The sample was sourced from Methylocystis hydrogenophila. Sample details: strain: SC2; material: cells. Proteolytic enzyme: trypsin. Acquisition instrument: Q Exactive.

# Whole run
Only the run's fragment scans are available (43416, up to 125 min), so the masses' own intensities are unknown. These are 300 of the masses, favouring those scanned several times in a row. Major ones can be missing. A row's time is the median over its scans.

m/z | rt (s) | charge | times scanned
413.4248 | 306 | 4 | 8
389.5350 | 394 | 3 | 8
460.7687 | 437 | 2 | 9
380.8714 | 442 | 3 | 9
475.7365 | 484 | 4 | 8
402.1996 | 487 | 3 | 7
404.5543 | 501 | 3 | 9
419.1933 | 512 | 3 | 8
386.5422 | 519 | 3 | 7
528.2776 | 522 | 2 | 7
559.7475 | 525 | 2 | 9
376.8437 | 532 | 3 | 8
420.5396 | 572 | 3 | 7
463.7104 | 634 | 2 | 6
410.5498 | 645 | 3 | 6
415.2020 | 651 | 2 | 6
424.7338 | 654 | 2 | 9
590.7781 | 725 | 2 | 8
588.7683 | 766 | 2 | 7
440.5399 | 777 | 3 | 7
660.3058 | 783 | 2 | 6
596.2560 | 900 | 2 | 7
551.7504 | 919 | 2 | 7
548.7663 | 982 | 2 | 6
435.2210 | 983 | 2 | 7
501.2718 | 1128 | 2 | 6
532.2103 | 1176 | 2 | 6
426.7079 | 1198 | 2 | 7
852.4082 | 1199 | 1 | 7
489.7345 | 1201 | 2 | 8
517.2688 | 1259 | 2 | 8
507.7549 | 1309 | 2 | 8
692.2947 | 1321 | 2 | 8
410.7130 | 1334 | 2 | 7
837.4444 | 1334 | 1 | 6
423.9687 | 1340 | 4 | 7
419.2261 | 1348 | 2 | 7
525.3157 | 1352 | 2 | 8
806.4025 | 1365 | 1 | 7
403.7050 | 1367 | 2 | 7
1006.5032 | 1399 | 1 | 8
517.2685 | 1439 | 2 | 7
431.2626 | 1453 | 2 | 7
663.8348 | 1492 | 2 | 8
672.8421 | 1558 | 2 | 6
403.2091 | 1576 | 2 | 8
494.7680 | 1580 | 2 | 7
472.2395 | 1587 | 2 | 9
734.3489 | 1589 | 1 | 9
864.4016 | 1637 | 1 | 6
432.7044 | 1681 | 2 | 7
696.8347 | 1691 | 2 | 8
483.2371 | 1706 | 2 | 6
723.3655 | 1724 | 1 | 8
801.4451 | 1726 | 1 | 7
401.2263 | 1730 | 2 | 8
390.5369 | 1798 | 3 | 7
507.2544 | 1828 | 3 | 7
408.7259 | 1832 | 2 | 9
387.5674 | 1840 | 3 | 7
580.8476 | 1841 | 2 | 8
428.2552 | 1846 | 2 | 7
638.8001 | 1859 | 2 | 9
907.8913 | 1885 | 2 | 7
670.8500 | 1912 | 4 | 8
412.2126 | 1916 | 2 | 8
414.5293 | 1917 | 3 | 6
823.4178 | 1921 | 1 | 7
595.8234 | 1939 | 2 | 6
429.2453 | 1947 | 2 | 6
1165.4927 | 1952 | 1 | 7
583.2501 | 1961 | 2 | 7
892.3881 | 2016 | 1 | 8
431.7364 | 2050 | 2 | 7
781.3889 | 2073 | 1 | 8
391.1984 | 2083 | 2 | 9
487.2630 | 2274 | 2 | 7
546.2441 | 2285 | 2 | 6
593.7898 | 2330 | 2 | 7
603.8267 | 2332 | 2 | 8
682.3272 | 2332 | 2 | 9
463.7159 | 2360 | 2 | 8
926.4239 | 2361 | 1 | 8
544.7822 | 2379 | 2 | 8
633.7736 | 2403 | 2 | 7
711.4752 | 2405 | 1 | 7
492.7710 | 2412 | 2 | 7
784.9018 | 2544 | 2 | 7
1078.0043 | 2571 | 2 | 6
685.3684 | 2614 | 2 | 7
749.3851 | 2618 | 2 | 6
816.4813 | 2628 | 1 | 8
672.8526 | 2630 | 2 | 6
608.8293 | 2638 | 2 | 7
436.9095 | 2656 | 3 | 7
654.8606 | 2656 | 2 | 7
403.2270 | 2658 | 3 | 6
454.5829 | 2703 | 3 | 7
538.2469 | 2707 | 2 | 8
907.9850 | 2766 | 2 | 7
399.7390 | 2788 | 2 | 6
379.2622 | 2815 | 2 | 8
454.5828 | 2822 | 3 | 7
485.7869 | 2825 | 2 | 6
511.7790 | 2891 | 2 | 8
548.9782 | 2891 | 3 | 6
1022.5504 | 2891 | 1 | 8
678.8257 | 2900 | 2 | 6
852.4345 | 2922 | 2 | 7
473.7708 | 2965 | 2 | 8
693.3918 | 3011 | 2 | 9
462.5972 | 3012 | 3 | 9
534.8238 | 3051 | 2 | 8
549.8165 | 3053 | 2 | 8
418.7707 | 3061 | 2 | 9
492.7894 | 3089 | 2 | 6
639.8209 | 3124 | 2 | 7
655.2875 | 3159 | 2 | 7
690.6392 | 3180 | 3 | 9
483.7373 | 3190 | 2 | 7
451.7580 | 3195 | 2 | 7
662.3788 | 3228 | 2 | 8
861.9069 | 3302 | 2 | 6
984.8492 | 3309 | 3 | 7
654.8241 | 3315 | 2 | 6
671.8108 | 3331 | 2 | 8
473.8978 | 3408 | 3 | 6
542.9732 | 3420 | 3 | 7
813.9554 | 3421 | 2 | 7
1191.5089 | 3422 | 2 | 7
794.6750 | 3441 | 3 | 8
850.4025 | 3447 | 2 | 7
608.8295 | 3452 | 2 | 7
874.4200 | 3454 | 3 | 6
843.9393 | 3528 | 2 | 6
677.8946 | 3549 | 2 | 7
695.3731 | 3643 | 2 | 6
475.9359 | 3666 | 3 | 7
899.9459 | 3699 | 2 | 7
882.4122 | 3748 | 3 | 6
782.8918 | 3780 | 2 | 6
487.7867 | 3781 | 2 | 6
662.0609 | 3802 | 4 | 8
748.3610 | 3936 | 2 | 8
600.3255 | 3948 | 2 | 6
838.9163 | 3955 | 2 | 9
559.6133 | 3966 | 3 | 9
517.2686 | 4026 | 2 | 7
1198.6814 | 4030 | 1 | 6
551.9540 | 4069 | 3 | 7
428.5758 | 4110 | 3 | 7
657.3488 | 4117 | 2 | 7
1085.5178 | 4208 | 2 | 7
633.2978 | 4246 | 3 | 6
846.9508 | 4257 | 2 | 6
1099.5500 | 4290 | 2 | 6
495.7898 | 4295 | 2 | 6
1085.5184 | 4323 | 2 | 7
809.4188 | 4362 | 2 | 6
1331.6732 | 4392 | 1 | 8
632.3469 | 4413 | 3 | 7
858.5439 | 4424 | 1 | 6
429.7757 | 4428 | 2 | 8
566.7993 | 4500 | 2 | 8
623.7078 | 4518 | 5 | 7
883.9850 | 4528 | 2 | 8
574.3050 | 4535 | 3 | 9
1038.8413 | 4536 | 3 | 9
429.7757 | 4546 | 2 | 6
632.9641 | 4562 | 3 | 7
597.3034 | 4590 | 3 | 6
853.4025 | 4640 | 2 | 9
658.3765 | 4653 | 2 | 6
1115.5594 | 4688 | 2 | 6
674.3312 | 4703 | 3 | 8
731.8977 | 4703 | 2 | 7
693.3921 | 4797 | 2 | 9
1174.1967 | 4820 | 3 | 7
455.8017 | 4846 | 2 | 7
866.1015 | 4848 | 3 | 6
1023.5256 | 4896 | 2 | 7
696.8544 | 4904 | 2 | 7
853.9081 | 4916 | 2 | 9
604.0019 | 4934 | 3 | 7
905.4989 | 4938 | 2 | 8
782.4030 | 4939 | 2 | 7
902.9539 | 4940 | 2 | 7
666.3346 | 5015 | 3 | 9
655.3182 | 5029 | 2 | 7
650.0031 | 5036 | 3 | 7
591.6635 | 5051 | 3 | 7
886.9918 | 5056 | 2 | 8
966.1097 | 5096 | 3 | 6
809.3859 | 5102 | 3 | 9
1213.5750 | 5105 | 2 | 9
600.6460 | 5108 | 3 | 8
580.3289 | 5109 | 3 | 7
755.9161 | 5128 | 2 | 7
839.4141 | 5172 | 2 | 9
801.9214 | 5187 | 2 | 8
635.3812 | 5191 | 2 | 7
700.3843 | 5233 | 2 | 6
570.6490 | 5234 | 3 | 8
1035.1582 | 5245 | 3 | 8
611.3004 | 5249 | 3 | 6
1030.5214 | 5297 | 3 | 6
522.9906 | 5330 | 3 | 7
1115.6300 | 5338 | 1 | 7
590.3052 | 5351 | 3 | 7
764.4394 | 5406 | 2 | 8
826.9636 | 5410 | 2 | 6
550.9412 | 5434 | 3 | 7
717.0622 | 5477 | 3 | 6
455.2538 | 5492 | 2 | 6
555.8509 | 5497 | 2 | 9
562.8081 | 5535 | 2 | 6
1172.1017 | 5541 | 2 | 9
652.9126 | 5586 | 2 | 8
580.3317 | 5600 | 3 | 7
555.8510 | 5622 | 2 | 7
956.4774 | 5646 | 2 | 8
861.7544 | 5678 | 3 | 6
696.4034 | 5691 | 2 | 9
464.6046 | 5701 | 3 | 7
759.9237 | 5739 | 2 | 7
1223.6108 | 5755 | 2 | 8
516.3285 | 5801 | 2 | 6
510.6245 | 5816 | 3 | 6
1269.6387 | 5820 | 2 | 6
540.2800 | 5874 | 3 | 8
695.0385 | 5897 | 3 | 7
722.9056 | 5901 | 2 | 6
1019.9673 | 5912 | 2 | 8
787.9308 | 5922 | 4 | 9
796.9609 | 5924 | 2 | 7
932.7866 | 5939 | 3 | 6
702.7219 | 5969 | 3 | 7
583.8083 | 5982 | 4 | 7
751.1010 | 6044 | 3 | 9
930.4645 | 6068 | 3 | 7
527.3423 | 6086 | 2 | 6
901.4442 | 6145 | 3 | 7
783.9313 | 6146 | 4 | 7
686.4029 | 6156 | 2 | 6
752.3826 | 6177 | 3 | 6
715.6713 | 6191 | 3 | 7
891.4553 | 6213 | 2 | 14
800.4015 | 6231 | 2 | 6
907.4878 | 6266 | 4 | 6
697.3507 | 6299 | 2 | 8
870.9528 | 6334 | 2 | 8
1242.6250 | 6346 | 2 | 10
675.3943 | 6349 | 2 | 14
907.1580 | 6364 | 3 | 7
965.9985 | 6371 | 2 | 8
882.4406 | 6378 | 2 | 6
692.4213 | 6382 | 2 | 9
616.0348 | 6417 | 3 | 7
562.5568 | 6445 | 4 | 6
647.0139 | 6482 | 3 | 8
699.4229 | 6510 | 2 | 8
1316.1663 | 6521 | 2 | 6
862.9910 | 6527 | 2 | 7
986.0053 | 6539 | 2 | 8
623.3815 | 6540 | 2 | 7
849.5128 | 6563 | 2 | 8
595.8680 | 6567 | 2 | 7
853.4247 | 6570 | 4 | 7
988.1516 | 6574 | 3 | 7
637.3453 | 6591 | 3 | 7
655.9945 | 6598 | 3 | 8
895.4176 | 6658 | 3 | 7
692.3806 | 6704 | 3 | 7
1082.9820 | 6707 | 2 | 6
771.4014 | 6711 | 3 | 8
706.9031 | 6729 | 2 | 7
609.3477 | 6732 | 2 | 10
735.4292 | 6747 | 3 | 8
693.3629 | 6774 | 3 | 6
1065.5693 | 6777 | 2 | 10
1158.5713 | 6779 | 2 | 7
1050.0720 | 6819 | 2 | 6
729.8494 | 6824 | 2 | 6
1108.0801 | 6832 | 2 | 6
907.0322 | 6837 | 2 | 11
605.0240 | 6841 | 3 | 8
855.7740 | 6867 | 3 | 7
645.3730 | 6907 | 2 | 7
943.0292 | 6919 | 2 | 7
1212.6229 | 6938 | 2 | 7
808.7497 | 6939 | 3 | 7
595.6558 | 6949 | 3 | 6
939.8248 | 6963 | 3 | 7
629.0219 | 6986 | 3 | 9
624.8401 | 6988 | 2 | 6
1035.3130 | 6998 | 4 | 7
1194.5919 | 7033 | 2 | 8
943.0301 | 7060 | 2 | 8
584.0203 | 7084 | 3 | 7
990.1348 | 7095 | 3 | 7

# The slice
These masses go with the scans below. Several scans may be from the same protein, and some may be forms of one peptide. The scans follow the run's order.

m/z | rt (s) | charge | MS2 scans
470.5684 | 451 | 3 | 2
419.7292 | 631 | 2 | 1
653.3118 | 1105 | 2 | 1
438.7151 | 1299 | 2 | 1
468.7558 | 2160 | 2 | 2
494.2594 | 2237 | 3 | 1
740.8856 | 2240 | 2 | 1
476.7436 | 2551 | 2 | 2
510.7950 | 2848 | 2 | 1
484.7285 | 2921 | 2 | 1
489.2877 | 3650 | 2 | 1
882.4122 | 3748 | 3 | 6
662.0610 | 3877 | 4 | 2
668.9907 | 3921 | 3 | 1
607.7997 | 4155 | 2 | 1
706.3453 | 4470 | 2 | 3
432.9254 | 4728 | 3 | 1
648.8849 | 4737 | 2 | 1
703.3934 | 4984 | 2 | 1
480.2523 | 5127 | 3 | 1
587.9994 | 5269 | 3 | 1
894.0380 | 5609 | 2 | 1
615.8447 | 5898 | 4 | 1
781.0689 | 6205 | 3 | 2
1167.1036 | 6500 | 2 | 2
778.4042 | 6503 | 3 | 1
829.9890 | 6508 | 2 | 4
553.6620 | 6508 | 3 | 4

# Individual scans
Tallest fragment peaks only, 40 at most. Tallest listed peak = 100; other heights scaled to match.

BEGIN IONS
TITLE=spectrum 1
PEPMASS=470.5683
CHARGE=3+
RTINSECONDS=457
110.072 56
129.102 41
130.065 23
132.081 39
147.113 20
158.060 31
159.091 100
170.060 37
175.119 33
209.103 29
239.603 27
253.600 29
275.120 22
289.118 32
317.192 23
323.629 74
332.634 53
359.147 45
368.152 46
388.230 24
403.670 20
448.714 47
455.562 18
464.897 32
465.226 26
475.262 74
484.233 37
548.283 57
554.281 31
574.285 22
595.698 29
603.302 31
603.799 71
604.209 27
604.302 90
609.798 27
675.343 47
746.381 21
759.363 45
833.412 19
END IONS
Peak assignments: 147.113 [y1+ +K], 574.285 [y6+], 759.363 [y8+ +GQ], 448.714 [y9++ +H], 484.233 [y10++ +A], 548.283 [y11++ +K], 129.102 [y1-H2O+], 603.302 [y12-H2O++], 603.799 [y12-NH3++], 464.897 [prec-NH3+++], 110.072 [imm(H)], 604.302 [y12-NH3++ 13C]
Proposed sequence: WQKAHGQDAAGP(ox)K, probability 0.70
Protein: Copper chaperone PCu(A)C (F7D13_15355, A0ABX6EN09, Methylocystis rosea), if the peptide is right

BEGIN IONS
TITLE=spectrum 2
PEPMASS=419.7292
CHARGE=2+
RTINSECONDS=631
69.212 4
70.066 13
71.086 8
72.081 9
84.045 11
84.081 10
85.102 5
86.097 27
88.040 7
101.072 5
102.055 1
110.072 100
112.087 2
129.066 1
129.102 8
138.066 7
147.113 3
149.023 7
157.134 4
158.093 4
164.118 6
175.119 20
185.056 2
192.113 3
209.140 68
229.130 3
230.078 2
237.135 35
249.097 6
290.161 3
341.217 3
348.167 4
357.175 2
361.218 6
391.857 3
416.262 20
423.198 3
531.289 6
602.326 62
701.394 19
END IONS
Peak assignments: 175.119 [y1+ +R], 416.262 [y4+ +AVA], 531.289 [y5+ +D], 602.326 [y6+ +A], 701.394 [y7+ +V], 237.135 [b2+ +HV], 423.198 [b4+ +AD], 158.093 [y1-NH3+], 229.130 [y2-NH3+], 290.161 [b3-H2O+], 209.140 [a2+], 357.175 [int. VADA], 72.081 [imm(V)], 88.040 [imm(D)], 110.072 [imm(H)], 112.087 [imm(R-NH3)]
Proposed sequence: HVADAVAR, probability 0.99
Protein: NAD-dependent succinate-semialdehyde dehydrogenase (F7D13_02640, A0ABX6EDT6, Methylocystis rosea)

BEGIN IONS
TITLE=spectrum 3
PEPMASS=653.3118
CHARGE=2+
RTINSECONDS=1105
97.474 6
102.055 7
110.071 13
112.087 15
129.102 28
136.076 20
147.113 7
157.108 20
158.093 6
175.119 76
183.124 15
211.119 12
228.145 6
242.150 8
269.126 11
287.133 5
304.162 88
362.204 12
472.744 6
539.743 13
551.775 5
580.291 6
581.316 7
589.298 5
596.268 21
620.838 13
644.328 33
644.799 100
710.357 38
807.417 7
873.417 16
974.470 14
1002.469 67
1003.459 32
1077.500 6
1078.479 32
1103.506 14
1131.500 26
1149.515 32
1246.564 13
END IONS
Peak assignments: 175.119 [y1+ +R], 304.162 [y2+ +E], 1149.515 [y9+], 873.417 [b7+], 1002.469 [b8+ +E], 1131.500 [b9+ +E], 157.108 [y1-H2O+], 158.093 [y1-NH3+], 287.133 [y2-NH3+], 974.470 [a8+], 1103.506 [a9+], 644.799 [prec-NH3++], 102.055 [imm(E)], 110.071 [imm(H)], 112.087 [imm(R-NH3)]
Proposed sequence: RNGHRHDEER, probability 0.50
Protein: Uncharacterized protein (LMG27198_39190, A0A9W6LTW4, Methylocystis echinoides), if the peptide is right

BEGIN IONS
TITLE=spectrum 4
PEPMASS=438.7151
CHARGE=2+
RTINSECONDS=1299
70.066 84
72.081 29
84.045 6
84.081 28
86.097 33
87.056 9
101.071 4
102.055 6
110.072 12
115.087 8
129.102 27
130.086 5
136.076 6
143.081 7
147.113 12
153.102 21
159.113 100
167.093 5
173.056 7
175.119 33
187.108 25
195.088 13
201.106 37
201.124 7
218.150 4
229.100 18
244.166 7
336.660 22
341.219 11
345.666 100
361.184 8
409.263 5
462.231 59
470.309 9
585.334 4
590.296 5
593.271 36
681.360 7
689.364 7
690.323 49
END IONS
Peak assignments: 175.119 [y1+ +R], 361.184 [y3+ +AD], 462.231 [y4+ +T], 593.271 [y5+ +M], 690.323 [y6+ +P], 345.666 [y6++], 187.108 [b2+ +SV], 336.660 [y6-H2O++], 159.113 [a2+], 201.106 [int. PM-CO], 229.100 [int. PM], 70.066 [imm(P)], 72.081 [imm(V)]
Proposed sequence: SVPMTADR, probability 0.99
Protein: SGNH/GDSL hydrolase family protein (F7D13_08320, A0ABX6EHJ0, Methylocystis rosea)

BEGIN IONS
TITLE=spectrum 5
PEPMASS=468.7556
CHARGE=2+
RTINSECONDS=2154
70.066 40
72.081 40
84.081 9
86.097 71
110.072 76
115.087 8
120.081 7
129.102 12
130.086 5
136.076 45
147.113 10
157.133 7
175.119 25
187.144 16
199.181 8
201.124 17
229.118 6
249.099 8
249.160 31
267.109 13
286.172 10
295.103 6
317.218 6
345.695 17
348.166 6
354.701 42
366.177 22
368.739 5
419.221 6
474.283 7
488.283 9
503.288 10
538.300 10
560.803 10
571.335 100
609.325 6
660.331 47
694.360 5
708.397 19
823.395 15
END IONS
Peak assignments: 175.119 [y1+ +R], 474.283 [y3+ +WL], 571.335 [y4+ +P], 286.172 [y4++], 708.397 [y5+ +H], 354.701 [y5++], 419.221 [y6++ +E], 229.118 [b2+ +VE], 366.177 [b3+ +H], 348.166 [b3-H2O+], 201.124 [a2+], 249.099 [int. EH-H2O], 267.109 [int. EH], 70.066 [imm(P)], 72.081 [imm(V)], 86.097 [imm(L/I)], 110.072 [imm(H)]
Proposed sequence: VEHPWLR, probability 0.90; or VEHPWIR, probability 0.05
I/L variants: identical fragment masses.
Protein: Copper chaperone PCu(A)C (F7D13_15355, A0ABX6EN09, Methylocystis rosea)

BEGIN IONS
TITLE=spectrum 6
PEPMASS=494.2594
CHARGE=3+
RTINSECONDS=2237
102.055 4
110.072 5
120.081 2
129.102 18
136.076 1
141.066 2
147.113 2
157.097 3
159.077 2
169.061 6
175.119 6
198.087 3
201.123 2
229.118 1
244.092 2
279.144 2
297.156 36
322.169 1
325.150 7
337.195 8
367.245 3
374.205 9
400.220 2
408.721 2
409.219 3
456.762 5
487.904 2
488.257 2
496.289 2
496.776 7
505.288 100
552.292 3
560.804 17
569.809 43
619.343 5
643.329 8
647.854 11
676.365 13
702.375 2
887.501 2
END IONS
Peak assignments: 175.119 [y1+ +R], 409.219 [y3+ +FS], 643.329 [y5+ +PH], 322.169 [y5++], 400.220 [y6++ +R], 456.762 [y7++ +L], 505.288 [y8++ +P], 569.809 [y9++ +E], 619.343 [y10++ +V], 647.854 [y11++ +G], 676.365 [y12++ +G], 244.092 [b3+ +EGG], 496.776 [y8-NH3++], 560.804 [y9-H2O++], 169.061 [b2-H2O+], 325.150 [b4-H2O+], 102.055 [a1+], 159.077 [a2+], 488.257 [prec-H2O+++], 129.102 [int. GV-CO], 157.097 [int. GV], 201.123 [int. VE-CO], 229.118 [int. VE], 367.245 [int. PLR], 496.289 [int. EPLR], 110.072 [imm(H)], 120.081 [imm(F)]
Proposed sequence: EGGVEPLRPHFSR, probability 0.99
Protein: a variant or close relative of UDP-N-acetylmuramoylalanine--D-glutamate ligase (murD, A0ABX6EP50, Methylocystis rosea)

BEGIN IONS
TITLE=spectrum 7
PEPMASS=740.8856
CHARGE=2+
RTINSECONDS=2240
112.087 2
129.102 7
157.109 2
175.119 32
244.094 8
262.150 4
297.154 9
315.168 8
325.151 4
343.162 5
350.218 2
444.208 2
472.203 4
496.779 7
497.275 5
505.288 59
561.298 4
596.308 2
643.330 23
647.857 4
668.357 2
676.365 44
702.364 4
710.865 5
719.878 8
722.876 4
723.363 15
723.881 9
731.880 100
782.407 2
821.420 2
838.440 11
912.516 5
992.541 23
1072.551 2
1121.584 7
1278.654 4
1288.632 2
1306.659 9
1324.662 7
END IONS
Same neutral mass as scan 6, in a different charge state and at about the same time. Recurring here: that scan's b3+, y1+, y5+, y8++, y11++ and y12++.
Peak assignments: 175.119 [y1+ +R], 262.150 [y2+ +S], 643.330 [y5+ +PHF], 912.516 [y7+ +LR], 505.288 [y8++ +P], 647.857 [y11++ +GVE], 676.365 [y12++ +G], 244.094 [b3+ +EGG], 343.162 [b4+ +V], 472.203 [b5+ +E], 838.440 [b8+ +PLR], 1072.551 [b10+ +PH], 1306.659 [b12+ +FS], 157.109 [y1-H2O+], 782.407 [y6-NH3+], 992.541 [y8-NH3+], 496.779 [y8-NH3++], 1121.584 [y9-NH3+], 561.298 [y9-NH3++], 325.151 [b4-H2O+], 821.420 [b8-NH3+], 1288.632 [b12-H2O+], 315.168 [a4+], 444.208 [a5+], 1278.654 [a12+], 731.880 [prec-H2O++], 112.087 [imm(R-NH3)]
Proposed sequence: EGGVEPLRPHFSR, probability 0.99
Protein: a variant or close relative of UDP-N-acetylmuramoylalanine--D-glutamate ligase (murD, A0ABX6EP50, Methylocystis rosea)

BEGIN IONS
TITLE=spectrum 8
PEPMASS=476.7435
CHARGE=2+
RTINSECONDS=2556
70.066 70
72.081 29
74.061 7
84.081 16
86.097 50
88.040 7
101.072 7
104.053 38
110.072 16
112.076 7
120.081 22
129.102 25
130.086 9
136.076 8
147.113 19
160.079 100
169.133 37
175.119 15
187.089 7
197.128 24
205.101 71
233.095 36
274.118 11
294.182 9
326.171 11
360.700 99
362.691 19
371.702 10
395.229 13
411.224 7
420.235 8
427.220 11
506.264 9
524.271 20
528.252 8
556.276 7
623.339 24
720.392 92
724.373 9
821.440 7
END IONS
Peak assignments: 147.113 [y1+ +K], 294.182 [y2+ +F], 395.229 [y3+ +T], 524.271 [y4+ +E], 623.339 [y5+ +V], 720.392 [y6+ +P], 360.700 [y6++], 821.440 [y7+ +T], 411.224 [y7++], 233.095 [b2+ +MT], 129.102 [y1-H2O+], 130.086 [y1-NH3+], 506.264 [y4-H2O+], 205.101 [a2+], 169.133 [int. PV-CO], 197.128 [int. PV], 326.171 [int. PVE], 427.220 [int. TPVE], 70.066 [imm(P)], 72.081 [imm(V)], 74.061 [imm(T)], 84.081 [imm(K-NH3)], 104.053 [imm(M)], 120.081 [imm(F)]
Proposed sequence: MTPVETFK, probability 0.99
Protein: UDP-N-acetylmuramoylalanine--D-glutamate ligase (murD, A0ABX6EP50, Methylocystis rosea)

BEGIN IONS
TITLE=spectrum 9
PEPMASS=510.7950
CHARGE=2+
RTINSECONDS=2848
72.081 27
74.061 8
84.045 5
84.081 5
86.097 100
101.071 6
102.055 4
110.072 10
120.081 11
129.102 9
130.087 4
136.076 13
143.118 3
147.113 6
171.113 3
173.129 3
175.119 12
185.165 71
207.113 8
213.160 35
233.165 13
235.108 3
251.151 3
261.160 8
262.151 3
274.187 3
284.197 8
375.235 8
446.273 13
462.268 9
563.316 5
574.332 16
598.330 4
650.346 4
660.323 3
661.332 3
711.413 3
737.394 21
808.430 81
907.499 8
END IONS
Peak assignments: 175.119 [y1+ +R], 375.235 [y3+ +VT], 737.394 [y7+], 808.430 [y8+ +A], 907.499 [y9+ +V], 213.160 [b2+ +IV], 284.197 [b3+ +A], 185.165 [a2+], 143.118 [int. VA-CO], 171.113 [int. VA], 207.113 [int. AY-CO], 235.108 [int. AY], 72.081 [imm(V)], 74.061 [imm(T)], 86.097 [imm(L/I)], 136.076 [imm(Y)]
Proposed sequence: IVAAYAGVTR, probability 0.65
Protein: BioF2-like acetyltransferase domain-containing protein (LMG27198_26890, A0A9W6LSN8, Methylocystis echinoides), if the peptide is right

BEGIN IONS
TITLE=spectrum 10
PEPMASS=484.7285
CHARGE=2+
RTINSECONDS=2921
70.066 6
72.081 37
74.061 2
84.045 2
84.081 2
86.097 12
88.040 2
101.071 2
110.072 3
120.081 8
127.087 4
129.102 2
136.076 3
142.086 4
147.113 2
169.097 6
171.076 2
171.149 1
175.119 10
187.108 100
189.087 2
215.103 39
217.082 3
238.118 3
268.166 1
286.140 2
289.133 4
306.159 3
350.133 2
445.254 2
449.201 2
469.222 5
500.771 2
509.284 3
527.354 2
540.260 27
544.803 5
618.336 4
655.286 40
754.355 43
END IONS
Peak assignments: 175.119 [y1+ +R], 306.159 [y2+ +M], 469.222 [y3+ +Y], 540.260 [y4+ +A], 655.286 [y5+ +D], 754.355 [y6+ +V], 215.103 [b2+ +DV], 289.133 [y2-NH3+], 88.040 [a1+], 187.108 [a2+], 286.140 [int. VDA], 350.133 [int. DAY], 449.201 [int. VDAY], 72.081 [imm(V)], 136.076 [imm(Y)]
Proposed sequence: DVVDAYMR, probability 0.99
Protein: GDP-6-deoxy-D-lyxo-4-hexulose reductase (LMG27198_03790, A0A9W6LQF7, Methylocystis echinoides)

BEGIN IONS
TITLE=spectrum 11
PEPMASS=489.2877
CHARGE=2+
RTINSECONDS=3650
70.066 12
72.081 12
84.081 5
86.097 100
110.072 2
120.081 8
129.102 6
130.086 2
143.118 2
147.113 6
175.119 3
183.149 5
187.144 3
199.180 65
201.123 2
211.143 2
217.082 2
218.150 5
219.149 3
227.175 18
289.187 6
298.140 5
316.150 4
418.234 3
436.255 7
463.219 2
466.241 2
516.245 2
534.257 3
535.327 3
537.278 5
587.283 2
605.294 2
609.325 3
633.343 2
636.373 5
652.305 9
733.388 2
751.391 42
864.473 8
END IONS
Peak assignments: 147.113 [y1+ +K], 218.150 [y2+ +A], 289.187 [y3+ +A], 436.255 [y4+ +F], 535.327 [y5+ +V], 636.373 [y6+ +T], 751.391 [y7+ +D], 227.175 [b2+ +LI], 129.102 [y1-H2O+], 130.086 [y1-NH3+], 201.123 [y2-NH3+], 733.388 [y7-H2O+], 199.180 [a2+], 217.082 [int. DT], 298.140 [int. DTV-H2O], 316.150 [int. DTV], 463.219 [int. DTVF], 72.081 [imm(V)], 84.081 [imm(K-NH3)], 86.097 [imm(L/I)], 120.081 [imm(F)]
Proposed sequence: LIDTVFAAK, probability 0.99
Protein: Zinc-finger domain-containing protein (EHO51_20030, A0A3G8MCW8, Methylocystis rosea)

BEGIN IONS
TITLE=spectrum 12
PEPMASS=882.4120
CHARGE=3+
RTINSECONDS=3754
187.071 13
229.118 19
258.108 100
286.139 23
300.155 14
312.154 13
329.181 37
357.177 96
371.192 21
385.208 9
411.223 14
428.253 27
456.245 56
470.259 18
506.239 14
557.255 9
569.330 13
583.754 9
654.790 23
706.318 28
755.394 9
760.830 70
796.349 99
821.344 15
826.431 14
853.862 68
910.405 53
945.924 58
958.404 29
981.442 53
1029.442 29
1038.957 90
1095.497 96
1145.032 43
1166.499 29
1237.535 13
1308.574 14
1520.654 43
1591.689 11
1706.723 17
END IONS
Peak assignments: 506.239 [y4+], 706.318 [y6+ +AE], 821.344 [y7+ +D], 958.404 [y8+ +H], 1029.442 [y9+ +A], 1166.499 [y10+ +H], 583.754 [y10++], 1237.535 [y11+ +A], 1308.574 [y12+ +A], 654.790 [y12++], 1520.654 [y14+ +PD], 760.830 [y14++], 1591.689 [y15+ +A], 796.349 [y15++], 1706.723 [y16+ +D], 853.862 [y16++], 910.405 [y17++ +I], 945.924 [y18++ +A], 981.442 [y19++ +A], 1038.957 [y20++ +D], 1095.497 [y21++ +I], 1145.032 [y22++ +V], 258.108 [b3+ +AGE], 357.177 [b4+ +V], 456.245 [b5+ +V], 569.330 [b6+ +I], 755.394 [b8+ +DA], 826.431 [b9+ +A], 329.181 [a4+], 428.253 [a5+], 187.071 [int. GE], 229.118 [int. EV], 286.139 [int. GEV], 300.155 [int. IDA], 371.192 [int. IDAA], 385.208 [int. GEVV]
Proposed sequence: AGEVVIDAAIDAPDAAHAHDAEAMER, probability 0.99
Protein: Copper chaperone PCu(A)C (F7D13_15355, A0ABX6EN09, Methylocystis rosea)

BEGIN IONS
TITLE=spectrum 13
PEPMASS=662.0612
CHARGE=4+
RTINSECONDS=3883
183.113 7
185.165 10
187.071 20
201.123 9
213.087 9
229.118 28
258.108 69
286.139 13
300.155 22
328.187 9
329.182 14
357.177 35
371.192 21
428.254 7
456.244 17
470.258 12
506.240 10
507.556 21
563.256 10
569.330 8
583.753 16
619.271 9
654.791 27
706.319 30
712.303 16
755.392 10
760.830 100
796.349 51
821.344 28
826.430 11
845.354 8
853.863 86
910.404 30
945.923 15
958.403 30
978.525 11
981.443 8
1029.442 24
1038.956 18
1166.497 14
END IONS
The same neutral mass as scan 12, at another charge, but 2 min later. Shared peaks include scan 12's y12++, y14++, y15++, y16++, y17++, y18++, y19++ and y20++.
Peak assignments: 506.240 [y4+], 706.319 [y6+ +AE], 821.344 [y7+ +D], 958.403 [y8+ +H], 1029.442 [y9+ +A], 1166.497 [y10+ +H], 583.753 [y10++], 619.271 [y11++ +A], 654.791 [y12++ +A], 712.303 [y13++ +D], 760.830 [y14++ +P], 507.556 [y14+++], 796.349 [y15++ +A], 853.863 [y16++ +D], 910.404 [y17++ +I], 945.923 [y18++ +A], 981.443 [y19++ +A], 1038.956 [y20++ +D], 258.108 [b3+ +AGE], 357.177 [b4+ +V], 456.244 [b5+ +V], 569.330 [b6+ +I], 755.392 [b8+ +DA], 826.430 [b9+ +A], 845.354 [y16-NH3++], 329.182 [a4+], 187.071 [int. GE], 201.123 [int. EV-CO], 213.087 [int. PD], 229.118 [int. EV], 286.139 [int. GEV], 300.155 [int. IDA], 328.187 [int. EVV], 371.192 [int. IDAA], 563.256 [int. PDAAHA]
Proposed sequence: AGEVVIDAAIDAPDAAHAHDAEAMER, probability 0.99
Protein: Copper chaperone PCu(A)C (F7D13_15355, A0ABX6EN09, Methylocystis rosea)

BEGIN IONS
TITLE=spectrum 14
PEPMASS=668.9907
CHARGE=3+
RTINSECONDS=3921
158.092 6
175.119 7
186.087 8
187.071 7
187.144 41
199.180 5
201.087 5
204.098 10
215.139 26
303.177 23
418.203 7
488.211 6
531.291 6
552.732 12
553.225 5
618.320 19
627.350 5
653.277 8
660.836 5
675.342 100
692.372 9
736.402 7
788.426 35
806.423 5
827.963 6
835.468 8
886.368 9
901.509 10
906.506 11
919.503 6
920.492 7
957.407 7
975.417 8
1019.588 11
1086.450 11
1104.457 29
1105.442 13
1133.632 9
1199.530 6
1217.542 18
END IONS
Peak assignments: 175.119 [y1+ +R], 303.177 [y3+ +GA], 418.203 [y4+ +D], 531.291 [y5+ +L], 618.320 [y6+ +S], 675.342 [y7+ +G], 788.426 [y8+ +I], 901.509 [y9+ +L], 975.417 [b9+], 488.211 [b9++], 1104.457 [b10+ +E], 552.732 [b10++], 1217.542 [b11+ +L], 158.092 [y1-NH3+], 886.368 [b8-H2O+], 957.407 [b9-H2O+], 1086.450 [b10-H2O+], 1199.530 [b11-H2O+], 186.087 [int. QG], 201.087 [int. EA], 653.277 [int. PPEEAE]
Proposed sequence: EQGHPPEEAELIGSLDGAR, probability 0.99
Protein: a variant or close relative of UDP-N-acetylmuramoylalanine--D-glutamate ligase (murD, A0ABX6EP50, Methylocystis rosea)

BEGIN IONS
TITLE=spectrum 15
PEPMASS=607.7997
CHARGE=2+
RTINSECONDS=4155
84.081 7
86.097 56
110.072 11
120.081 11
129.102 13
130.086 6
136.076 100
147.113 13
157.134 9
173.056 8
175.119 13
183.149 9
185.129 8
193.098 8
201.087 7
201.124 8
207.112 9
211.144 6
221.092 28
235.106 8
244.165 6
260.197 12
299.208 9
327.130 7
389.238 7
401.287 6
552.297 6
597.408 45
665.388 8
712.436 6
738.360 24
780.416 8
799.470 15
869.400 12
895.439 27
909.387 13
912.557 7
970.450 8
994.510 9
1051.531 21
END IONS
Peak assignments: 147.113 [y1+ +K], 260.197 [y2+ +I], 389.238 [y3+ +E], 665.388 [y5+ +YI], 780.416 [y6+ +D], 895.439 [y7+ +D], 994.510 [y8+ +V], 1051.531 [y9+ +G], 221.092 [b2+ +YG], 129.102 [y1-H2O+], 130.086 [y1-NH3+], 193.098 [a2+], 84.081 [imm(K-NH3)], 86.097 [imm(L/I)], 136.076 [imm(Y)]
Proposed sequence: YGVDDYIEIK, probability 0.99
Protein: NAD-dependent succinate-semialdehyde dehydrogenase (F7D13_02640, A0ABX6EDT6, Methylocystis rosea)
Probable co-eluting peptide: GPAHIDC(cam)SALSDPVLIR [z=3] - 175.119 [y1+], 401.287 [y3+], 597.408 [y5+], 712.436 [y6+], 799.470 [y7+], 909.387 [b9+], 912.557 [y8+]

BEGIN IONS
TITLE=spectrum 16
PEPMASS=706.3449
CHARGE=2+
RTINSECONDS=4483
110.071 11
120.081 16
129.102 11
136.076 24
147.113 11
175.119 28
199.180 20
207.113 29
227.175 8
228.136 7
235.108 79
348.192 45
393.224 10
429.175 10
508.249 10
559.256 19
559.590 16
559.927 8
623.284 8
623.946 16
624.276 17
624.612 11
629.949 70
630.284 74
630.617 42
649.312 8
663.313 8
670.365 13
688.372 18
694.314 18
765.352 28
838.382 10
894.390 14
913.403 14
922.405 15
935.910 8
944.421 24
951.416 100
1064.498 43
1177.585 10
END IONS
Peak assignments: 175.119 [y1+ +R], 393.224 [y3+ +FA], 508.249 [y4+ +D], 623.284 [y5+ +D], 694.314 [y6+ +A], 765.352 [y7+ +A], 894.390 [y8+ +E], 951.416 [y9+ +G], 1064.498 [y10+ +I], 1177.585 [y11+ +L], 235.108 [b2+ +AY], 348.192 [b3+ +L], 207.113 [a2+], 199.180 [int. LI-CO], 227.175 [int. LI], 120.081 [imm(F)], 136.076 [imm(Y)]
Proposed sequence: AYLIGEAADDFAR, probability 0.99
Protein: UDP-N-acetylmuramoylalanine--D-glutamate ligase (murD, A0ABX6EP50, Methylocystis rosea)

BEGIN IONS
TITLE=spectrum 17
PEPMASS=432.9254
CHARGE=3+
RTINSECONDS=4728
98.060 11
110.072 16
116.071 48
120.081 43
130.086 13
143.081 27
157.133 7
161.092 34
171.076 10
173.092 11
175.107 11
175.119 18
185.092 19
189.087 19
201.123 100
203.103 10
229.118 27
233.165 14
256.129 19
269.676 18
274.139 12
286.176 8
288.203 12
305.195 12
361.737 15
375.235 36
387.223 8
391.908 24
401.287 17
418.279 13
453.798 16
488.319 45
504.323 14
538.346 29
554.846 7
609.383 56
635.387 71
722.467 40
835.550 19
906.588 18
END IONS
Peak assignments: 175.119 [y1+ +R], 288.203 [y2+ +L], 401.287 [y3+ +I], 538.346 [y4+ +H], 269.676 [y4++], 609.383 [y5+ +A], 305.195 [y5++], 722.467 [y6+ +I], 361.737 [y6++], 835.550 [y7+ +L], 418.279 [y7++], 906.588 [y8+ +A], 453.798 [y8++], 504.323 [y9++ +T], 554.846 [y10++ +T], 189.087 [b2+ +ST], 171.076 [b2-H2O+], 161.092 [a2+], 173.092 [int. TA], 175.107 [int. TT-CO], 185.092 [int. TT-H2O], 203.103 [int. TT], 256.129 [int. TTA-H2O], 274.139 [int. TTA], 286.176 [int. TAL], 387.223 [int. TTAL], 110.072 [imm(H)]
Proposed sequence: STTTALIAHILR, probability 0.99
Protein: UDP-N-acetylmuramoylalanine--D-glutamate ligase (murD, A0ABX6EP50, Methylocystis rosea)

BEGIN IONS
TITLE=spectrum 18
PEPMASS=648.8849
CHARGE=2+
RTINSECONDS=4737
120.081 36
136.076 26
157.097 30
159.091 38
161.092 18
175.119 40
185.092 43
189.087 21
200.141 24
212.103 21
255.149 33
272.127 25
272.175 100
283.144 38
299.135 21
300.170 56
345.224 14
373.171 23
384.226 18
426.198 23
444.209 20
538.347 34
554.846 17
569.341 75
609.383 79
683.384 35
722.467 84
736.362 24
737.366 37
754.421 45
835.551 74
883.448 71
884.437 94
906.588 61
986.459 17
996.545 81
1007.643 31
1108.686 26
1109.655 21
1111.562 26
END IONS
Same neutral mass as scan 17, in a different charge state and at about the same time. The peaks in common include that scan's b2+, y1+, y4+, y5+, y6+, y7+, y8+ and y10++.
Peak assignments: 175.119 [y1+ +R], 538.347 [y4+ +HIL], 609.383 [y5+ +A], 722.467 [y6+ +I], 835.551 [y7+ +L], 906.588 [y8+ +A], 1007.643 [y9+ +T], 1108.686 [y10+ +T], 554.846 [y10++], 189.087 [b2+ +ST], 272.127 [b3-H2O+], 373.171 [b4-H2O+], 444.209 [b5-H2O+], 161.092 [a2+]
Proposed sequence: STTTALIAHILR, probability 0.99
Protein: UDP-N-acetylmuramoylalanine--D-glutamate ligase (murD, A0ABX6EP50, Methylocystis rosea)
Probable co-eluting peptide: WLLEANPPLSR [z=2] - 300.170 [b2+], 569.341 [y5+], 683.384 [y6+], 754.421 [y7+], 996.545 [y9+]

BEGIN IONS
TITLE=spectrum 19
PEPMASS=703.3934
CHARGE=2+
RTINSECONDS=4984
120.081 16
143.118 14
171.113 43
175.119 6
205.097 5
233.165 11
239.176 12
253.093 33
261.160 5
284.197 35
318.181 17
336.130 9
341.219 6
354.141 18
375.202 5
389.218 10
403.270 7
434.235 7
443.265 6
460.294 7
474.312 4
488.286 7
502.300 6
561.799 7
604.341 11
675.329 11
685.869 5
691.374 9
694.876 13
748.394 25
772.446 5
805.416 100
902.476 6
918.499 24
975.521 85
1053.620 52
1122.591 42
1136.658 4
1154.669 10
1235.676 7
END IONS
Peak assignments: 175.119 [y1+ +R], 434.235 [y4+ +STA], 604.341 [y6+ +GL], 691.374 [y7+ +S], 748.394 [y8+ +G], 805.416 [y9+ +G], 918.499 [y10+ +L], 975.521 [y11+ +G], 1122.591 [y12+ +F], 561.799 [y12++], 1235.676 [y13+ +L], 171.113 [b2+ +VA], 284.197 [b3+ +L], 488.286 [b5+ +FG], 143.118 [a2+], 460.294 [a5+], 694.876 [prec-NH3++], 205.097 [int. FG], 233.165 [int. LF-CO], 261.160 [int. LF], 318.181 [int. LFG], 375.202 [int. FGLG], 389.218 [int. ALFG], 120.081 [imm(F)]
Proposed sequence: VALFGLGGSGLSTAR, probability 0.99
Protein: UDP-N-acetylmuramoylalanine--D-glutamate ligase (murD, A0ABX6EP50, Methylocystis rosea)
Probable co-eluting peptide: DHTPALAVLGWAR [z=2] - 253.093 [b2+], 354.141 [b3+], 772.446 [y7+], 1053.620 [y10+], 1154.669 [y11+]

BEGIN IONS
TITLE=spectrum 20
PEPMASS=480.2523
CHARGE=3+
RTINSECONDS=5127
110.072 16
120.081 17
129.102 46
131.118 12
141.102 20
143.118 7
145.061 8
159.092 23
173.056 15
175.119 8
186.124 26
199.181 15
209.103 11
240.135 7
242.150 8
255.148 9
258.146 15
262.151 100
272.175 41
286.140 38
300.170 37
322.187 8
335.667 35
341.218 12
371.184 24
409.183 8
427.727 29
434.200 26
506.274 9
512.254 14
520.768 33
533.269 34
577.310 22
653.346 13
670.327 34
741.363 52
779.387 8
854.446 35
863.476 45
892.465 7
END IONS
Peak assignments: 175.119 [y1+ +R], 262.151 [y2+ +S], 434.200 [y4+ +GD], 533.269 [y5+ +V], 670.327 [y6+ +H], 335.667 [y6++], 741.363 [y7+ +A], 371.184 [y7++], 854.446 [y8+ +L], 427.727 [y8++], 520.768 [y9++ +W], 577.310 [y10++ +L], 173.056 [b2+ +DG], 286.140 [b3+ +L], 512.254 [y9-NH3++], 145.061 [a2+], 258.146 [a3+], 209.103 [int. AH], 272.175 [int. LW-CO], 300.170 [int. LW], 322.187 [int. LAH], 409.183 [int. HVGD], 110.072 [imm(H)], 159.092 [imm(W)]
Proposed sequence: DGLLWLAHVGDSR, probability 0.99
Protein: Serine/threonine-protein phosphatase (F7D13_09005, A0ABX6EHB4, Methylocystis rosea)

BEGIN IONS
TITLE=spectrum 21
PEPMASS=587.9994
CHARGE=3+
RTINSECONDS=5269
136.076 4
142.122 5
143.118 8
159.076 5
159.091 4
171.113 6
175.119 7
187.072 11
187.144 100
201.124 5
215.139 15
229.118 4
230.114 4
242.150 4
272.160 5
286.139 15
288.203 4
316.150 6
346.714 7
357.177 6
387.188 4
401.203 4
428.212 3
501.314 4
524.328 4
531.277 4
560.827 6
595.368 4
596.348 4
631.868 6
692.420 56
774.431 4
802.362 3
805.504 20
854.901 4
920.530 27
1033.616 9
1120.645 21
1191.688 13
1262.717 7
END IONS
Peak assignments: 175.119 [y1+ +R], 288.203 [y2+ +L], 524.328 [y4+ +HV], 595.368 [y5+ +A], 692.420 [y6+ +P], 346.714 [y6++], 805.504 [y7+ +L], 920.530 [y8+ +D], 1033.616 [y9+ +L], 1120.645 [y10+ +S], 560.827 [y10++], 1191.688 [y11+ +A], 596.348 [y11++], 1262.717 [y12+ +A], 631.868 [y12++], 774.431 [y15++ +GEV], 215.139 [b2+ +TI], 272.160 [b3+ +G], 401.203 [b4+ +E], 187.144 [a2+], 143.118 [int. IG-CO], 159.076 [int. AS], 171.113 [int. IG], 187.072 [int. GE], 201.124 [int. SL], 229.118 [int. EV], 230.114 [int. AAS], 242.150 [int. VAA], 286.139 [int. GEV], 316.150 [int. SLD], 357.177 [int. GEVA], 387.188 [int. ASLD]
Proposed sequence: TIGEVAASLDLPAHVLR, probability 0.99
Protein: MerR family transcriptional regulator (F7D13_15090, A0ABX6EKD1, Methylocystis rosea)

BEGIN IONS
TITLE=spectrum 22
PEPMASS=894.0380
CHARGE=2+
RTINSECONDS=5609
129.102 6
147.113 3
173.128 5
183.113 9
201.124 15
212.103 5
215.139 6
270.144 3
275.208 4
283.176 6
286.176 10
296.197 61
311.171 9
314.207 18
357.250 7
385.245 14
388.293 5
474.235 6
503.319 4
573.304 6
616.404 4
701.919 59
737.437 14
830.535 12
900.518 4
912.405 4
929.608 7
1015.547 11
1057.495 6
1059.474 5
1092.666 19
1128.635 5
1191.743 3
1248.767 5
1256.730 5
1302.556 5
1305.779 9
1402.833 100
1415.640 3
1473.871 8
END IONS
Peak assignments: 147.113 [y1+ +K], 275.208 [y2+ +K], 388.293 [y3+ +I], 503.319 [y4+ +D], 616.404 [y5+ +L], 830.535 [y7+ +TL], 929.608 [y8+ +V], 1092.666 [y9+ +Y], 1191.743 [y10+ +V], 1248.767 [y11+ +G], 1305.779 [y12+ +G], 1402.833 [y13+ +P], 701.919 [y13++], 1473.871 [y14+ +A], 737.437 [y14++], 201.124 [b2+ +VT], 314.207 [b3+ +L], 385.245 [b4+ +A], 129.102 [y1-H2O+], 183.113 [b2-H2O+], 296.197 [b3-H2O+], 173.128 [a2+], 357.250 [a4+], 212.103 [int. PGG], 215.139 [int. TL], 286.176 [int. TLA], 311.171 [int. PGGV], 474.235 [int. PGGVY], 573.304 [int. PGGVYV]
Proposed sequence: VTLAPGGVYVTLLDIKK, probability 0.99
Protein: Copper chaperone PCu(A)C (F7D13_15355, A0ABX6EN09, Methylocystis rosea)

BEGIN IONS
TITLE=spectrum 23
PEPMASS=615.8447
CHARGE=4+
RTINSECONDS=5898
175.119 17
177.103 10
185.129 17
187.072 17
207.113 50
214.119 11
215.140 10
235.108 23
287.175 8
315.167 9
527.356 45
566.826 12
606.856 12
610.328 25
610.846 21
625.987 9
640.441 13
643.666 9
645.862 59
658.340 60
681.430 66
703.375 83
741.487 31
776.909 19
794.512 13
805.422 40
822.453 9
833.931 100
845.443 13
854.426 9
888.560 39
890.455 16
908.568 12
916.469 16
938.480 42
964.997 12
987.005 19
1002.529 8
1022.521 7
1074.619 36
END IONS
Peak assignments: 175.119 [y1+ +R], 566.826 [y9++], 645.862 [y11++ +AS], 703.375 [y12++ +D], 776.909 [y13++ +F], 805.422 [y14++ +G], 833.931 [y15++ +G], 681.430 [b7+], 794.512 [b8+ +L], 822.453 [b17++], 1002.529 [y8-NH3+], 185.129 [int. AL], 187.072 [int. DA], 215.140 [int. LT]
Proposed sequence: KPLVTAALGGFDASLTTLRPFER, probability 0.90
Protein: Molybdopterin-synthase adenylyltransferase MoeB (moeB, A0ABX6EJ38, Methylocystis rosea)
Probable co-eluting peptide: GVGEFTLPGLLK [z=2] - 214.119 [b3+], 527.356 [y5+], 640.441 [y6+], 741.487 [y7+], 888.560 [y8+], 1074.619 [y10+]

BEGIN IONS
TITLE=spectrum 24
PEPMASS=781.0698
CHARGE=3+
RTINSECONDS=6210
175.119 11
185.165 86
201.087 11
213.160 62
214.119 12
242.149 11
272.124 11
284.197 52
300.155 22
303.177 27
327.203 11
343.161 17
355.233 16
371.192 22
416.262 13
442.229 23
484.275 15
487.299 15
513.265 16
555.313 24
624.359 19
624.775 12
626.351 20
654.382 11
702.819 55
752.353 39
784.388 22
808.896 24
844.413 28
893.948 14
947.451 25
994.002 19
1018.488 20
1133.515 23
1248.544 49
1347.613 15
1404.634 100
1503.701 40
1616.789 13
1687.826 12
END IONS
Peak assignments: 175.119 [y1+ +R], 303.177 [y3+ +GA], 416.262 [y4+ +I], 487.299 [y5+ +A], 624.359 [y6+ +H], 784.388 [y7+ +C(cam)], 947.451 [y8+ +Y], 1018.488 [y9+ +A], 1133.515 [y10+ +D], 1248.544 [y11+ +D], 624.775 [y11++], 1347.613 [y12+ +V], 1404.634 [y13+ +G], 702.819 [y13++], 1503.701 [y14+ +V], 752.353 [y14++], 1616.789 [y15+ +L], 808.896 [y15++], 1687.826 [y16+ +A], 844.413 [y16++], 893.948 [y17++ +V], 213.160 [b2+ +LV], 284.197 [b3+ +A], 355.233 [b4+ +A], 555.313 [b6+ +AE], 654.382 [b7+ +V], 185.165 [a2+], 201.087 [int. AE], 214.119 [int. AAA], 242.149 [int. VAA], 272.124 [int. AAE], 300.155 [int. AEV], 343.161 [int. AAAE], 371.192 [int. AAEV]
Proposed sequence: LVAAAEVALVGVDDAYC(cam)HAIGAR, probability 0.99
Protein: UDP-N-acetylmuramoylalanine--D-glutamate ligase (murD, A0ABX6EP50, Methylocystis rosea)

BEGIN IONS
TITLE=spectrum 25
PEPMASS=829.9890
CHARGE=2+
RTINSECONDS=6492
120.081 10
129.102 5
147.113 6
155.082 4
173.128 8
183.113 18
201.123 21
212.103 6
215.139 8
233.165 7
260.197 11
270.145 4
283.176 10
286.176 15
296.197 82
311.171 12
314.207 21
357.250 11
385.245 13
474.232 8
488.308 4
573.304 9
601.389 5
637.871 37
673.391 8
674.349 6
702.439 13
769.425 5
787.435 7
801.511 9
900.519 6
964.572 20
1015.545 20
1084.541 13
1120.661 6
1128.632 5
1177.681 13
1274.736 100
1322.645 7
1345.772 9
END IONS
Against scan 22, this peptide measures about 128.10 Da lighter. Recurring here: scan 22's b2+, b3+, b4+ and y1+. Moved by the same mass: scan 22's y3+ to 260.197 (y2+ here), y5+ to 488.308 (y4+ here), y7+ to 702.439 (y6+ here), y8+ to 801.511 (y7+ here), y9+ to 964.572 (y8+ here).
Peak assignments: 147.113 [y1+ +K], 260.197 [y2+ +I], 488.308 [y4+ +LD], 601.389 [y5+ +L], 702.439 [y6+ +T], 801.511 [y7+ +V], 964.572 [y8+ +Y], 1120.661 [y10+ +GV], 1177.681 [y11+ +G], 1274.736 [y12+ +P], 637.871 [y12++], 1345.772 [y13+ +A], 673.391 [y13++], 201.123 [b2+ +VT], 314.207 [b3+ +L], 385.245 [b4+ +A], 129.102 [y1-H2O+], 183.113 [b2-H2O+], 296.197 [b3-H2O+], 173.128 [a2+], 357.250 [a4+], 155.082 [int. PG], 212.103 [int. PGG], 215.139 [int. TL], 286.176 [int. TLA], 311.171 [int. PGGV], 474.232 [int. PGGVY], 573.304 [int. PGGVYV]
Proposed sequence: VTLAPGGVYVTLLDIK, probability 0.99
Protein: Copper chaperone PCu(A)C (F7D13_15355, A0ABX6EN09, Methylocystis rosea)

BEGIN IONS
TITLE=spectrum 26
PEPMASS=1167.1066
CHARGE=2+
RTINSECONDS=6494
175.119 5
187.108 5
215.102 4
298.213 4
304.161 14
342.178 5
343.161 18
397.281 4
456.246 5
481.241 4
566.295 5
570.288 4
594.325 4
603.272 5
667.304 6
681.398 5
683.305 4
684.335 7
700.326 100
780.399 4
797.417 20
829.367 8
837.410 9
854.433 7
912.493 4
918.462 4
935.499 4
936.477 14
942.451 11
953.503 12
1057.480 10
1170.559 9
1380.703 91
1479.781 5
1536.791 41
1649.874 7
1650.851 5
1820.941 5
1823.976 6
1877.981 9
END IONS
Peak assignments: 175.119 [y1+ +R], 304.161 [y2+ +E], 603.272 [y5+ +PSD], 700.326 [y6+ +P], 829.367 [y7+ +E], 942.451 [y8+ +L], 1057.480 [y9+ +D], 1170.559 [y10+ +L], 1380.703 [y12+ +PI], 1479.781 [y13+ +V], 1536.791 [y14+ +G], 1649.874 [y15+ +I], 1820.941 [y17+ +GN], 215.102 [b2+ +DV], 343.161 [b3+ +Q], 456.246 [b4+ +L], 570.288 [b6+ +GG], 684.335 [b7+ +N], 797.417 [b8+ +I], 854.433 [b9+ +G], 953.503 [b10+ +V], 683.305 [y6-NH3+], 667.304 [b7-NH3+], 837.410 [b9-NH3+], 935.499 [b10-H2O+], 936.477 [b10-NH3+], 187.108 [a2+], 342.178 [int. LGGN]
Proposed sequence: DVQLGGNIGVPILDLEPPSDER, probability 0.99
Protein: UDP-N-acetylmuramoylalanine--D-glutamate ligase (murD, A0ABX6EP50, Methylocystis rosea)

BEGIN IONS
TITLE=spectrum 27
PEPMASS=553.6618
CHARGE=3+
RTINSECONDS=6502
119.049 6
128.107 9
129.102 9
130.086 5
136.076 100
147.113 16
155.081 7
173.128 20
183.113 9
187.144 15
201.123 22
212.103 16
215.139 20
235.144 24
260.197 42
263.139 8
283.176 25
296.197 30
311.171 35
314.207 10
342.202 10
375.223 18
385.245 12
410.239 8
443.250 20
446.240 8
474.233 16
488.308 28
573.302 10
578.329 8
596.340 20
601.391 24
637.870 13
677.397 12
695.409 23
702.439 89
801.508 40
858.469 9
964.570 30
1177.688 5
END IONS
The same neutral mass as scan 25, in a different charge state and at about the same time. The peaks in common include that scan's y2+, y4+, y5+, y6+, y7+, y8+, y11+ and y12++.
Peak assignments: 147.113 [y1+ +K], 260.197 [y2+ +I], 375.223 [y3+ +D], 488.308 [y4+ +L], 601.391 [y5+ +L], 702.439 [y6+ +T], 801.508 [y7+ +V], 964.570 [y8+ +Y], 1177.688 [y11+ +GGV], 637.870 [y12++ +P], 201.123 [b2+ +VT], 314.207 [b3+ +L], 385.245 [b4+ +A], 596.340 [b7+ +PGG], 695.409 [b8+ +V], 858.469 [b9+ +Y], 129.102 [y1-H2O+], 130.086 [y1-NH3+], 183.113 [b2-H2O+], 296.197 [b3-H2O+], 578.329 [b7-H2O+], 677.397 [b8-H2O+], 173.128 [a2+], 155.081 [int. PG], 187.144 [int. TL-CO], 212.103 [int. PGG], 215.139 [int. TL], 235.144 [int. VY-CO], 263.139 [int. VY], 311.171 [int. PGGV], 342.202 [int. LLD], 443.250 [int. TLLD], 474.233 [int. PGGVY], 573.302 [int. PGGVYV], 136.076 [imm(Y)]
Proposed sequence: VTLAPGGVYVTLLDIK, probability 0.99
Protein: Copper chaperone PCu(A)C (F7D13_15355, A0ABX6EN09, Methylocystis rosea)

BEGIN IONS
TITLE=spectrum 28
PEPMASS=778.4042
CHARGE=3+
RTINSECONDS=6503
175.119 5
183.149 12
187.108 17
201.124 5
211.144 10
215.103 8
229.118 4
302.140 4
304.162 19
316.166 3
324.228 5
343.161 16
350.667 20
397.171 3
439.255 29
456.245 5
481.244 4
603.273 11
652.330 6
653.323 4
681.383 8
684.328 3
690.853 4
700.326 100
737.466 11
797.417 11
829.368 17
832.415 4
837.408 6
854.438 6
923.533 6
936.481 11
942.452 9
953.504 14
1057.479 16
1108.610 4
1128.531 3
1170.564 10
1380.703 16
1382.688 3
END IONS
The same neutral mass as scan 26, at another charge and at about the same time. The peaks in common include scan 26's y2+, y5+, y6+, y7+, y8+, y9+, y10+ and y12+.
Peak assignments: 175.119 [y1+ +R], 304.162 [y2+ +E], 603.273 [y5+ +PSD], 302.140 [y5++], 700.326 [y6+ +P], 350.667 [y6++], 829.368 [y7+ +E], 942.452 [y8+ +L], 1057.479 [y9+ +D], 1170.564 [y10+ +L], 1380.703 [y12+ +PI], 690.853 [y12++], 215.103 [b2+ +DV], 343.161 [b3+ +Q], 456.245 [b4+ +L], 684.328 [b7+ +GGN], 797.417 [b8+ +I], 854.438 [b9+ +G], 953.504 [b10+ +V], 837.408 [b9-NH3+], 936.481 [b10-NH3+], 187.108 [a2+], 183.149 [int. PI-CO], 201.124 [int. LD-CO], 211.144 [int. PI], 229.118 [int. LD], 324.228 [int. PIL], 397.171 [int. PPSD], 439.255 [int. PILD], 681.383 [int. PILDLE]
Proposed sequence: DVQLGGNIGVPILDLEPPSDER, probability 0.99
Protein: UDP-N-acetylmuramoylalanine--D-glutamate ligase (murD, A0ABX6EP50, Methylocystis rosea)

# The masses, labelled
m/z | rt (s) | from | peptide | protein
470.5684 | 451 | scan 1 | WQKAHGQDAAGP(ox)K (uncertain) | Copper chaperone PCu(A)C (A0ABX6EN09), if the peptide is right
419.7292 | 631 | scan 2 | HVADAVAR | NAD-dependent succinate-semialdehyde dehydrogenase (A0ABX6EDT6)
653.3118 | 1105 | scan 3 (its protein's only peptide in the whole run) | RNGHRHDEER (uncertain) | Uncharacterized protein (A0A9W6LTW4), if the peptide is right (rests on one peptide)
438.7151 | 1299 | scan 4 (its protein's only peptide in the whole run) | SVPMTADR | SGNH/GDSL hydrolase family protein (A0ABX6EHJ0) (rests on one peptide)
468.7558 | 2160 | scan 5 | VEHPWLR | Copper chaperone PCu(A)C (A0ABX6EN09)
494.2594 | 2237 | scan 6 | EGGVEPLRPHFSR | a variant or close relative of murD
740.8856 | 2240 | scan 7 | EGGVEPLRPHFSR | a variant or close relative of murD
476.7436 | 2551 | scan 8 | MTPVETFK | murD
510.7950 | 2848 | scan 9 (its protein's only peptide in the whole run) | IVAAYAGVTR (uncertain) | BioF2-like acetyltransferase domain-containing protein (A0A9W6LSN8), if the peptide is right (rests on one peptide)
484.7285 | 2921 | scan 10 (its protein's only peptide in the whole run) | DVVDAYMR | GDP-6-deoxy-D-lyxo-4-hexulose reductase (A0A9W6LQF7) (rests on one peptide)
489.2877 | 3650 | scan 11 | LIDTVFAAK | Zinc-finger domain-containing protein (A0A3G8MCW8)
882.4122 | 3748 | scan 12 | AGEVVIDAAIDAPDAAHAHDAEAMER | Copper chaperone PCu(A)C (A0ABX6EN09)
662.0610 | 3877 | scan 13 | AGEVVIDAAIDAPDAAHAHDAEAMER | Copper chaperone PCu(A)C (A0ABX6EN09)
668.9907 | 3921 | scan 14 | EQGHPPEEAELIGSLDGAR | a variant or close relative of murD
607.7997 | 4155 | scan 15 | YGVDDYIEIK | NAD-dependent succinate-semialdehyde dehydrogenase (A0ABX6EDT6)
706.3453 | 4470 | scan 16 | AYLIGEAADDFAR | murD
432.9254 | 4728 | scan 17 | STTTALIAHILR | murD
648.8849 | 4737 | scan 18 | STTTALIAHILR | murD
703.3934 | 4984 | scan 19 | VALFGLGGSGLSTAR | murD
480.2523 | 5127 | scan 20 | DGLLWLAHVGDSR | Serine/threonine-protein phosphatase (A0ABX6EHB4)
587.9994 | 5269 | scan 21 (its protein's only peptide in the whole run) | TIGEVAASLDLPAHVLR | MerR family transcriptional regulator (A0ABX6EKD1) (rests on one peptide)
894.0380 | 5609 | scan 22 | VTLAPGGVYVTLLDIKK | Copper chaperone PCu(A)C (A0ABX6EN09)
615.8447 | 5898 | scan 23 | KPLVTAALGGFDASLTTLRPFER | moeB
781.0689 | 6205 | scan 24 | LVAAAEVALVGVDDAYC(cam)HAIGAR | murD
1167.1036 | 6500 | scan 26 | DVQLGGNIGVPILDLEPPSDER | murD
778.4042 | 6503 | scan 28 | DVQLGGNIGVPILDLEPPSDER | murD
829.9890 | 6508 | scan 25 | VTLAPGGVYVTLLDIK | Copper chaperone PCu(A)C (A0ABX6EN09)
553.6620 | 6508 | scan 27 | VTLAPGGVYVTLLDIK | Copper chaperone PCu(A)C (A0ABX6EN09)

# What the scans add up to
- Scans 2 and 15: 2 peptides of NAD-dependent succinate-semialdehyde dehydrogenase (F7D13_02640, A0ABX6EDT6, Methylocystis rosea). These scans cover residues 342-349 and 466-475 of its 482 residues.
- Scans 5, 12, 13, 22, 25 and 27: 4 peptides of Copper chaperone PCu(A)C (F7D13_15355, A0ABX6EN09, Methylocystis rosea). These scans cover residues 41-47, 106-122 and 139-164 of its 192 residues. Scan 1 may belong here too.
- Scans 6, 7, 8, 14, 16, 17, 18, 19, 24, 26 and 28: 8 peptides of UDP-N-acetylmuramoylalanine--D-glutamate ligase (murD, A0ABX6EP50, Methylocystis rosea) or of its close relatives.